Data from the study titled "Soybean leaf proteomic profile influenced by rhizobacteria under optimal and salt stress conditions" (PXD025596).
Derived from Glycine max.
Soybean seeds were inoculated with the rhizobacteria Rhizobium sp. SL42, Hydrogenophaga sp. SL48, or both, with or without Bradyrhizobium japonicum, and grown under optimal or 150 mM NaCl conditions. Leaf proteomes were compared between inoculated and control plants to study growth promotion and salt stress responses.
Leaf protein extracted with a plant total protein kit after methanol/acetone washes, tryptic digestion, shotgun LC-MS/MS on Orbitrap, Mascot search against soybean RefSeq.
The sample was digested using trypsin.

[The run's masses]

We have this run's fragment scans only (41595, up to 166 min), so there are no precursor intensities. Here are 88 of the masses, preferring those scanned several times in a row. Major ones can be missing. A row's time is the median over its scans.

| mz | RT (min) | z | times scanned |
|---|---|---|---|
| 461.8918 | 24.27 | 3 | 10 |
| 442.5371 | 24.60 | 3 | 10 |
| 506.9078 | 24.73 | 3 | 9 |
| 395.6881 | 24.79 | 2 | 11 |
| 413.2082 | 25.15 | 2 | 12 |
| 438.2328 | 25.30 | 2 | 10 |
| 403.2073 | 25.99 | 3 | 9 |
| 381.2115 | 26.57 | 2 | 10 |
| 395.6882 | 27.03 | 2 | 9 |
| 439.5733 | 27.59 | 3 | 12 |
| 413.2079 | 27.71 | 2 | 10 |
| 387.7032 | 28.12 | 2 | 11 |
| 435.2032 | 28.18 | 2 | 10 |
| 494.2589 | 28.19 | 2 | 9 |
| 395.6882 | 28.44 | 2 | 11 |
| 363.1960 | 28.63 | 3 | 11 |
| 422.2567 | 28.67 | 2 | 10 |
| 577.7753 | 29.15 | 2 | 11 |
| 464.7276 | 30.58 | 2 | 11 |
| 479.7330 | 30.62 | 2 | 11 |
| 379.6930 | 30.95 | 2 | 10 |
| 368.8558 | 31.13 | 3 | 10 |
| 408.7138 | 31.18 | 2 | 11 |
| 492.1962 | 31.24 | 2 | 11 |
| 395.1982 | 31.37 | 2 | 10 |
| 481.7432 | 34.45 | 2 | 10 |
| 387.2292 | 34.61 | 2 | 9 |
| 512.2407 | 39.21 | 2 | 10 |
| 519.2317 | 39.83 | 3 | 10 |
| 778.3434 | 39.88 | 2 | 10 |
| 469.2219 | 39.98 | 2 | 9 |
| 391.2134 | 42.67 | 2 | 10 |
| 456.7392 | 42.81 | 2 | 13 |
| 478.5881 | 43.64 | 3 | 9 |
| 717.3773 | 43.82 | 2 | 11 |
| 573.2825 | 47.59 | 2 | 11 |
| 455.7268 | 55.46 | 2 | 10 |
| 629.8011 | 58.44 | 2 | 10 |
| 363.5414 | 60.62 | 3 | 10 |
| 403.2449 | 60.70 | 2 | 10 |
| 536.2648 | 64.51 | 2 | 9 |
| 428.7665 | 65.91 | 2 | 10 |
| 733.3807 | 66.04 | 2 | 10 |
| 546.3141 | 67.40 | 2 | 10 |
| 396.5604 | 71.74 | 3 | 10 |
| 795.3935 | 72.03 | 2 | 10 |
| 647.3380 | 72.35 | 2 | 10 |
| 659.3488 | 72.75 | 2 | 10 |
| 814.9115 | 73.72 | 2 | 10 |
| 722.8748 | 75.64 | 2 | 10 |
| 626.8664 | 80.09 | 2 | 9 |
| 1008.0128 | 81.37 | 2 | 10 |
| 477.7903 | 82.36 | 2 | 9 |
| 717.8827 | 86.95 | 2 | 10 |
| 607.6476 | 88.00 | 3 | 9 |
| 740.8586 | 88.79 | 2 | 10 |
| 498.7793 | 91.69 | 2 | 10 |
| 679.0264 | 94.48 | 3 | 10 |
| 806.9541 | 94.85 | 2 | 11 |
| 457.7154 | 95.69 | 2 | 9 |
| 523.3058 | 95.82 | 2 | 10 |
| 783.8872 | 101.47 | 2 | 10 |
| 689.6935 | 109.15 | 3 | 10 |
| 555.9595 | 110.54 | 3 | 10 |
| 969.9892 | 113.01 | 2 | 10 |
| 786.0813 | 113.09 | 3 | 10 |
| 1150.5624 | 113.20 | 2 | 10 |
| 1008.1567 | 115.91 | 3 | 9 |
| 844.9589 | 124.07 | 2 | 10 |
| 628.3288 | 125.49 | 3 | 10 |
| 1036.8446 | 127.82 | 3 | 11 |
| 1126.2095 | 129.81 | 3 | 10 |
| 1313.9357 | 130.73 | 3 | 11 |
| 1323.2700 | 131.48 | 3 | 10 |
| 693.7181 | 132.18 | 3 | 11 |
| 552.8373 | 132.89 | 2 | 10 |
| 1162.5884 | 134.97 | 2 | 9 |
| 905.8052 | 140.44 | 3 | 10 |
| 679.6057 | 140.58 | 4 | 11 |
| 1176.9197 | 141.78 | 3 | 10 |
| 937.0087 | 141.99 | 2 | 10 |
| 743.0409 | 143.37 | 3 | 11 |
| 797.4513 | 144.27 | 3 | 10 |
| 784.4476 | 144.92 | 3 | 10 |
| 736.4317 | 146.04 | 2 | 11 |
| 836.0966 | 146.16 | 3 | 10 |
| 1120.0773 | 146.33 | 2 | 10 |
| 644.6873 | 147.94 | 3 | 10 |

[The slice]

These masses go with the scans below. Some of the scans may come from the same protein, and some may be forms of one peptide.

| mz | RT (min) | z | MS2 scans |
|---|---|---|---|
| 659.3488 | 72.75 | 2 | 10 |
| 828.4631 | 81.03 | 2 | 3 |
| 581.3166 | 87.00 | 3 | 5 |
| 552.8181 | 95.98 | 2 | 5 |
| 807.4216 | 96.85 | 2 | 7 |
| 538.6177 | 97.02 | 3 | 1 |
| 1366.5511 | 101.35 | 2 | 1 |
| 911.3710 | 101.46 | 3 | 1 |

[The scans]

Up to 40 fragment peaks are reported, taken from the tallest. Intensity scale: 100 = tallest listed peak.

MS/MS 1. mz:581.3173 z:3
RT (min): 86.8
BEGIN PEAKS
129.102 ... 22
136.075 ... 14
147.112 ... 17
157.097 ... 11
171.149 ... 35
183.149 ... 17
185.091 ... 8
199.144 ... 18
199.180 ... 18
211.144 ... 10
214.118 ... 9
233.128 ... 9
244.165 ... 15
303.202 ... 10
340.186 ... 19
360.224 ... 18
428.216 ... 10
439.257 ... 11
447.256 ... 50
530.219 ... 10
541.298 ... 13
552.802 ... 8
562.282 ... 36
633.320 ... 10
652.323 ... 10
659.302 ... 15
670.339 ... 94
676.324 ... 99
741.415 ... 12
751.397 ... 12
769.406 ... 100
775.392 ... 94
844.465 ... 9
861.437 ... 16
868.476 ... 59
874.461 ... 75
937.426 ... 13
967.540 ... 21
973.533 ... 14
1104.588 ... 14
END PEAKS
Peptide call: KDSPLEVVVVNDSGGVK - 0.99
From: Glyceraldehyde-3-phosphate dehydrogenase (LOC732571, I1K7A7)
Assigned peaks: 147.112 [y1], 303.202 [y3], 360.224 [y4], 447.256 [y5], 562.282 [y6], 676.324 [y7], 775.392 [y8], 874.461 [y9], 973.533 [y10], 428.216 [b4], 541.298 [b5], 670.339 [b6], 769.406 [b7], 868.476 [b8], 967.540 [b9], 129.102 [y1-H2O], 659.302 [y7-NH3], 652.323 [b6-H2O], 751.397 [b7-H2O], 741.415 [a7], 157.097 [int GV], 171.149 [int VV-CO], 183.149 [int PL-CO], 185.091 [int SP], 199.144 [int VV], 211.144 [int PL], 214.118 [int VN], 340.186 [int PLE], 439.257 [int PLEV]

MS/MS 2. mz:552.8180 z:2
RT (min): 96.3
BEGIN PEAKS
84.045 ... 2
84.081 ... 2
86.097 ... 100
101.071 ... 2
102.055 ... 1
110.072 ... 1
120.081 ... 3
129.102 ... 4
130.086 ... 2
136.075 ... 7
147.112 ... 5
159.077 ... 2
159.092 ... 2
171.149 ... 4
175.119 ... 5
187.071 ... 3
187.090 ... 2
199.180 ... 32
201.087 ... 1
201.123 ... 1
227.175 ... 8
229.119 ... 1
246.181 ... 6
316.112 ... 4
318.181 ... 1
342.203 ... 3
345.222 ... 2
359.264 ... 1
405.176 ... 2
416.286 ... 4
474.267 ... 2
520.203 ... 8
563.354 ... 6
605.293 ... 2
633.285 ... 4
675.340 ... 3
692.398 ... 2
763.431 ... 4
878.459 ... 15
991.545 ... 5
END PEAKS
Peptide call: ILDAEFGIVK - 0.99
From: a variant or close relative of Glyceraldehyde-3-phosphate dehydrogenase (LOC732571, I1K7A7)
Assigned peaks: 147.112 [y1], 246.181 [y2], 359.264 [y3], 416.286 [y4], 563.354 [y5], 692.398 [y6], 763.431 [y7], 878.459 [y8], 991.545 [y9], 227.175 [b2], 342.203 [b3], 129.102 [y1-H2O], 130.086 [y1-NH3], 199.180 [a2], 159.077 [int DA-CO], 187.071 [int DA], 201.087 [int AE], 201.123 [int LD-CO], 229.119 [int LD], 316.112 [int DAE], 318.181 [int FGI], 405.176 [int AEFG], 84.045 [imm E-H2O], 84.081 [imm K-NH3], 86.097 [imm L/I], 102.055 [imm E], 120.081 [imm F]

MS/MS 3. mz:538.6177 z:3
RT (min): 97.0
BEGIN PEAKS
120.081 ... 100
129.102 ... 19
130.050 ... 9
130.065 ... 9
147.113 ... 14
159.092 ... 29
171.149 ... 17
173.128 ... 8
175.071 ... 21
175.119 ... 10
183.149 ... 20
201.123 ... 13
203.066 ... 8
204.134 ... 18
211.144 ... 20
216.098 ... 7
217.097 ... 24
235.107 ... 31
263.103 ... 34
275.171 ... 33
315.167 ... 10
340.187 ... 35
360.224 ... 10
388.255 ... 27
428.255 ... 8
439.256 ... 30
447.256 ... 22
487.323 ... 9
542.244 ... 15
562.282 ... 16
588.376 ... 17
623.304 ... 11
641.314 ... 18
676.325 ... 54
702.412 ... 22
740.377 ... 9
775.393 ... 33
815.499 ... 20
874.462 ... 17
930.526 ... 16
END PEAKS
Relative to scan 1, this peptide measures about 128.10 Da lighter. Shared peaks include that scan's y1, y4, y5, y6, y7, y8 and y9. Shifted by that mass: that scan's b6 to 542.244 (b5 here), b7 to 641.314 (b6 here), b8 to 740.377 (b7 here).
Peptide call: DSPLEVVVVNDSGGVK - 0.99
From: Glyceraldehyde-3-phosphate dehydrogenase (LOC732571, I1K7A7)
Assigned peaks: 147.113 [y1], 360.224 [y4], 447.256 [y5], 562.282 [y6], 676.325 [y7], 775.393 [y8], 874.462 [y9], 203.066 [b2], 542.244 [b5], 641.314 [b6], 740.377 [b7], 129.102 [y1-H2O], 623.304 [b6-H2O], 175.071 [a2], 340.187 [int PLE], 439.256 [int PLEV]

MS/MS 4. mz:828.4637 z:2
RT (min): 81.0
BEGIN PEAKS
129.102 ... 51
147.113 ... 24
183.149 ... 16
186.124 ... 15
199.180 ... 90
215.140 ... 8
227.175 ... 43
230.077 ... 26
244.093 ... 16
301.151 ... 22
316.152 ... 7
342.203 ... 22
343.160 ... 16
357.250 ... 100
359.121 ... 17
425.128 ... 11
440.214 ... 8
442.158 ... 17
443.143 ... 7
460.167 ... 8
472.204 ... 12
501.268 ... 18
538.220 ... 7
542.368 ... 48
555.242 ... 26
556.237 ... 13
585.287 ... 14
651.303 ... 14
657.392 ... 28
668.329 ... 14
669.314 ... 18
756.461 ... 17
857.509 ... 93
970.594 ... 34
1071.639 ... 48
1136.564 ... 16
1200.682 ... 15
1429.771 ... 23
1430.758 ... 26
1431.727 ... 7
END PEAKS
Peptide call: ILDNETITVDGKPIK - 0.99
From: Glyceraldehyde-3-phosphate dehydrogenase (LOC732571, I1K7A7)
Assigned peaks: 147.113 [y1], 357.250 [y3], 542.368 [y5], 657.392 [y6], 756.461 [y7], 857.509 [y8], 970.594 [y9], 1071.639 [y10], 1200.682 [y11], 227.175 [b2], 342.203 [b3], 585.287 [b5], 129.102 [y1-H2O], 668.329 [b6-H2O], 669.314 [b6-NH3], 199.180 [a2], 186.124 [int GK], 215.140 [int TI], 230.077 [int DN], 244.093 [int NE], 301.151 [int DGK], 316.152 [int TVD], 343.160 [int LDN], 359.121 [int DNE], 460.167 [int DNET], 472.204 [int LDNE]

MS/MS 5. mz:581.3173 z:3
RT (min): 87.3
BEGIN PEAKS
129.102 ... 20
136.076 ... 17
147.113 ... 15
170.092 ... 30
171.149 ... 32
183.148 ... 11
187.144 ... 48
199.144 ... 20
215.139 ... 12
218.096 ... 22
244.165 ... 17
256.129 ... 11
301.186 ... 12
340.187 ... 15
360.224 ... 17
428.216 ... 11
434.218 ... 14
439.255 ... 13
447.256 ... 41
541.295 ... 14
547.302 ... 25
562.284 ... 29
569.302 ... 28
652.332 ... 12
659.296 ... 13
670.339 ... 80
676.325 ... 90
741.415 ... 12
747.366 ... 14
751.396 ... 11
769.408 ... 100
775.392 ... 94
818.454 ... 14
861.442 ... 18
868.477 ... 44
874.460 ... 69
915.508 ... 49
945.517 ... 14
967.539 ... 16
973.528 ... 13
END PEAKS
The same precursor as scan 1 and at about the same time. Recurring here: scan 1's y1, y4, y5, y6, y7, y8, y9 and y10.
Peptide call: KDSPLEVVVVNDSGGVK - 0.99
From: Glyceraldehyde-3-phosphate dehydrogenase (LOC732571, I1K7A7)
Assigned peaks: 147.113 [y1], 360.224 [y4], 447.256 [y5], 562.284 [y6], 676.325 [y7], 775.392 [y8], 874.460 [y9], 973.528 [y10], 428.216 [b4], 541.295 [b5], 670.339 [b6], 769.408 [b7], 868.477 [b8], 967.539 [b9], 129.102 [y1-H2O], 659.296 [y7-NH3], 652.332 [b6-H2O], 751.396 [b7-H2O], 741.415 [a7], 171.149 [int VV-CO], 199.144 [int VV], 340.187 [int PLE], 439.255 [int PLEV]
Likely interfering peptide: NMPGTIIAMGR, 2+, precursor 580.80. Ions: 434.218 [y4], 547.302 [y5], 818.454 [y8], 915.508 [y9]

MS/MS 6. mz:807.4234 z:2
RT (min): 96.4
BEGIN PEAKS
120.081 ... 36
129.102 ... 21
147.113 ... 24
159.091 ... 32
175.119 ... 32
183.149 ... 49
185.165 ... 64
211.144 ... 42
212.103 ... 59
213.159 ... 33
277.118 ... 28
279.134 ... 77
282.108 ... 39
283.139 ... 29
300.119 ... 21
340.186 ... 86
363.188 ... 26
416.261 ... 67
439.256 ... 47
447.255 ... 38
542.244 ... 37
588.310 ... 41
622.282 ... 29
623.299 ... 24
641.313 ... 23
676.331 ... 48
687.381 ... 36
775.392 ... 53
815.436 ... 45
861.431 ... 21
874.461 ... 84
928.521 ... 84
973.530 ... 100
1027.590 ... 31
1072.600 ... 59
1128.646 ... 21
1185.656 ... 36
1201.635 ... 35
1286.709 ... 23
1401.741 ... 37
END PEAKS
Same neutral mass as scan 3, in a different charge state. Shared peaks include scan 3's b5, b6, y1, y5, y7, y8 and y9.
Peptide call: DSPLEVVVVNDSGGVK - 0.99
From: Glyceraldehyde-3-phosphate dehydrogenase (LOC732571, I1K7A7)
Assigned peaks: 147.113 [y1], 447.255 [y5], 676.331 [y7], 775.392 [y8], 874.461 [y9], 973.530 [y10], 1072.600 [y11], 1201.635 [y12], 300.119 [b3], 542.244 [b5], 641.313 [b6], 129.102 [y1-H2O], 282.108 [b3-H2O], 623.299 [b6-H2O], 340.186 [int PLE], 439.256 [int PLEV]
Likely interfering peptide: IVNTGTVLQVGDGIAR, 2+, precursor 806.95. Ions: 175.119 [y1], 213.159 [b2], 416.261 [y4], 588.310 [y6], 687.381 [y7], 815.436 [y8], 928.521 [y9], 1027.590 [y10], 1185.656 [y12], 1286.709 [y13]

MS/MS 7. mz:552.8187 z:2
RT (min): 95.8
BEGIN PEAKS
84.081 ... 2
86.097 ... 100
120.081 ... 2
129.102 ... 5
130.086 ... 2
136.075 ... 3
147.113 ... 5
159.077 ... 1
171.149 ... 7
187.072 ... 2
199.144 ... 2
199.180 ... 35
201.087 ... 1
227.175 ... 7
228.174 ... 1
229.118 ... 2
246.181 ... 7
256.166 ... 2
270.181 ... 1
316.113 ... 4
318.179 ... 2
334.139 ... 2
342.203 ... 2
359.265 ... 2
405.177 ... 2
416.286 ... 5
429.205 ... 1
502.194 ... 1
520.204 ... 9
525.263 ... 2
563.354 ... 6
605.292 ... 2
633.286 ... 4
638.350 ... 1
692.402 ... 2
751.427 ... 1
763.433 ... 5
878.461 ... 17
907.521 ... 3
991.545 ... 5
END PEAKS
The same precursor as scan 2 and at about the same time. The peaks in common include that scan's y2, y3, y4, y5, y6, y7, y8 and y9.
Peptide call: ILDAEFGIVK - 0.99
From: a variant or close relative of Glyceraldehyde-3-phosphate dehydrogenase (LOC732571, I1K7A7)
Assigned peaks: 147.113 [y1], 246.181 [y2], 359.265 [y3], 416.286 [y4], 563.354 [y5], 692.402 [y6], 763.433 [y7], 878.461 [y8], 991.545 [y9], 227.175 [b2], 342.203 [b3], 129.102 [y1-H2O], 130.086 [y1-NH3], 199.180 [a2], 159.077 [int DA-CO], 187.072 [int DA], 201.087 [int AE], 229.118 [int LD], 270.181 [int GIV], 316.113 [int DAE], 318.179 [int FGI], 334.139 [int EFG], 405.177 [int AEFG], 84.081 [imm K-NH3], 86.097 [imm L/I], 120.081 [imm F]

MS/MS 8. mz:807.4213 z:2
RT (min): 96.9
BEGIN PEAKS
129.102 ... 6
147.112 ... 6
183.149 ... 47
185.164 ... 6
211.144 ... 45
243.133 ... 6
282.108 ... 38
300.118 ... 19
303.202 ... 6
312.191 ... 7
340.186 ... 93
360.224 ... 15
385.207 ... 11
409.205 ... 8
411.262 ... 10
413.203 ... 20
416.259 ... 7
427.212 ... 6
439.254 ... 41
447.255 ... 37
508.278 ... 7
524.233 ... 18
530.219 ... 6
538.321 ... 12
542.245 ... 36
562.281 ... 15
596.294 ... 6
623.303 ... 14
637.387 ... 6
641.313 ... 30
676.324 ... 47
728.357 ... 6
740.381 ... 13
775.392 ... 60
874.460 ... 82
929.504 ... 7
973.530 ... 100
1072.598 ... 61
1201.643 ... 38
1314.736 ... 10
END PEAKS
Same neutral mass as scan 3, at another charge and at about the same time. Recurring here: that scan's b7, y1, y4, y5, y6, y7, y8 and y9.
Peptide call: DSPLEVVVVNDSGGVK - 0.99
From: Glyceraldehyde-3-phosphate dehydrogenase (LOC732571, I1K7A7)
Assigned peaks: 147.112 [y1], 303.202 [y3], 360.224 [y4], 447.255 [y5], 562.281 [y6], 676.324 [y7], 775.392 [y8], 874.460 [y9], 973.530 [y10], 1072.598 [y11], 1201.643 [y12], 300.118 [b3], 413.203 [b4], 542.245 [b5], 641.313 [b6], 740.381 [b7], 129.102 [y1-H2O], 282.108 [b3-H2O], 524.233 [b5-H2O], 623.303 [b6-H2O], 385.207 [a4], 183.149 [int PL-CO], 211.144 [int PL], 243.133 [int LE], 340.186 [int PLE], 439.254 [int PLEV], 538.321 [int PLEVV], 637.387 [int PLEVVV]

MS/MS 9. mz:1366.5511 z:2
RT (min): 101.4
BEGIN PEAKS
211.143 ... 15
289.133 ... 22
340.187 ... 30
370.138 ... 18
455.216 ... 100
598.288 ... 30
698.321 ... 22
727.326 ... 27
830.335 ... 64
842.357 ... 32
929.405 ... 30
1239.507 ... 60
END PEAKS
Peptide call: AGSGDPLEDFC[Carbamidomethyl]ETNPADEEC[Carbamidomethyl]KVYE - 0.60 or anything else - 0.40
From: a variant or close relative of Glyceraldehyde-3-phosphate dehydrogenase (LOC732571, I1K7A7), if the peptide is right
Assigned peaks: 698.321 [y5], 1239.507 [y10], 598.288 [b7], 727.326 [b8], 842.357 [b9], 370.138 [b5-H2O], 211.143 [int PL], 289.133 [int C[Carbamidomethyl]K], 340.187 [int PLE], 455.216 [int DPLE]

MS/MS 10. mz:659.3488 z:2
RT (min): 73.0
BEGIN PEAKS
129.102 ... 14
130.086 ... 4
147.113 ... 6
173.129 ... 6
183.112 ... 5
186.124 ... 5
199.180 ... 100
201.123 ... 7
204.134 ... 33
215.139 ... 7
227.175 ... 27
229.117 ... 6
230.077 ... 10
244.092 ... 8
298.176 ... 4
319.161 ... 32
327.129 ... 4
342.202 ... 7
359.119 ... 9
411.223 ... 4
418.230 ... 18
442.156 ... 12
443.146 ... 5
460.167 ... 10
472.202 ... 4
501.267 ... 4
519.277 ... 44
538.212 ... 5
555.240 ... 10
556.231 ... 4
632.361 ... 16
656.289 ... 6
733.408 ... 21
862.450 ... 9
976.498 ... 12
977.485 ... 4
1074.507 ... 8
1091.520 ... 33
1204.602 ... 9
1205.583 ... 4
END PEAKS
Relative to scan 4, this peptide measures about 338.23 Da lighter. Shared peaks include scan 4's b2, b3 and y1. Moved by the same mass: that scan's y5 to 204.134 (y2 here), y6 to 319.161 (y3 here), y7 to 418.230 (y4 here), y8 to 519.277 (y5 here), y9 to 632.361 (y6 here).
Peptide call: ILDNETITVDGK - 0.99
From: Glyceraldehyde-3-phosphate dehydrogenase (LOC732571, I1K7A7)
Assigned peaks: 147.113 [y1], 204.134 [y2], 319.161 [y3], 418.230 [y4], 519.277 [y5], 632.361 [y6], 733.408 [y7], 862.450 [y8], 976.498 [y9], 1091.520 [y10], 1204.602 [y11], 227.175 [b2], 342.202 [b3], 129.102 [y1-H2O], 130.086 [y1-NH3], 186.124 [y2-H2O], 501.267 [y5-H2O], 199.180 [a2], 173.129 [int TV-CO], 183.112 [int TV-H2O], 201.123 [int TV], 215.139 [int TI], 229.117 [int LD], 230.077 [int DN], 244.092 [int NE], 359.119 [int DNE], 460.167 [int DNET], 472.202 [int LDNE]

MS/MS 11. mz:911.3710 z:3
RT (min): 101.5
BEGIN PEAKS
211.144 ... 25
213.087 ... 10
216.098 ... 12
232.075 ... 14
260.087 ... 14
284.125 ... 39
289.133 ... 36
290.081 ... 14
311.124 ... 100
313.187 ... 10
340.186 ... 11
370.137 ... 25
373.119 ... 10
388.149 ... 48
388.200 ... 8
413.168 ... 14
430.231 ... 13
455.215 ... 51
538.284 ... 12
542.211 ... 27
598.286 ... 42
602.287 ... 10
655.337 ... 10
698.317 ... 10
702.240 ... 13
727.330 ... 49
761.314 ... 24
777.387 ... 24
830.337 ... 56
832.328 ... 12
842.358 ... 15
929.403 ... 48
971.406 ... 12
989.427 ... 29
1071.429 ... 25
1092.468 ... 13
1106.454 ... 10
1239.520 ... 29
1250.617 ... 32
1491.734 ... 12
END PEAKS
Peptide call: AGSGDPLEDFC[Carbamidomethyl]ETNPADEEC[Carbamidomethyl]KVYE - 0.90
From: a variant or close relative of Glyceraldehyde-3-phosphate dehydrogenase (LOC732571, I1K7A7)
Assigned peaks: 311.124 [y2], 538.284 [y4], 698.317 [y5], 1071.429 [y8], 1239.520 [y10], 216.098 [b3], 388.149 [b5], 598.286 [b7], 727.330 [b8], 842.358 [b9], 989.427 [b10], 370.137 [b5-H2O], 971.406 [b10-H2O], 211.144 [int PL], 213.087 [int DP], 260.087 [int SGD], 284.125 [int PAD], 289.133 [int C[Carbamidomethyl]K], 290.081 [int C[Carbamidomethyl]E], 340.186 [int PLE], 388.200 [int C[Carbamidomethyl]KV], 413.168 [int PADE], 455.215 [int DPLE], 542.211 [int PADEE], 702.240 [int PADEEC[Carbamidomethyl]]

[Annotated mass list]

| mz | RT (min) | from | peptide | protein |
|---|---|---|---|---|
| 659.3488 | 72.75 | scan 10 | ILDNETITVDGK | Glyceraldehyde-3-phosphate dehydrogenase (I1K7A7) |
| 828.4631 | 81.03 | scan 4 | ILDNETITVDGKPIK | Glyceraldehyde-3-phosphate dehydrogenase (I1K7A7) |
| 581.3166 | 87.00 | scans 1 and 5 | KDSPLEVVVVNDSGGVK | Glyceraldehyde-3-phosphate dehydrogenase (I1K7A7) |
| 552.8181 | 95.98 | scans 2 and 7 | ILDAEFGIVK | a variant or close relative of Glyceraldehyde-3-phosphate dehydrogenase (I1K7A7) |
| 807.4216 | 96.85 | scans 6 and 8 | DSPLEVVVVNDSGGVK | Glyceraldehyde-3-phosphate dehydrogenase (I1K7A7) |
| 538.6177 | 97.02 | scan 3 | DSPLEVVVVNDSGGVK | Glyceraldehyde-3-phosphate dehydrogenase (I1K7A7) |
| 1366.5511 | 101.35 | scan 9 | AGSGDPLEDFC[Carbamidomethyl]ETNPADEEC[Carbamidomethyl]KVYE (uncertain) | a variant or close relative of Glyceraldehyde-3-phosphate dehydrogenase (I1K7A7), if the peptide is right |
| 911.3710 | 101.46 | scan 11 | AGSGDPLEDFC[Carbamidomethyl]ETNPADEEC[Carbamidomethyl]KVYE | a variant or close relative of Glyceraldehyde-3-phosphate dehydrogenase (I1K7A7) |

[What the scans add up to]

- Scans 1, 2, 3, 4, 5, 6, 7, 8, 10 and 11: 6 peptides of Glyceraldehyde-3-phosphate dehydrogenase (LOC732571, I1K7A7) or of its close relatives. Scan 9 may belong here too.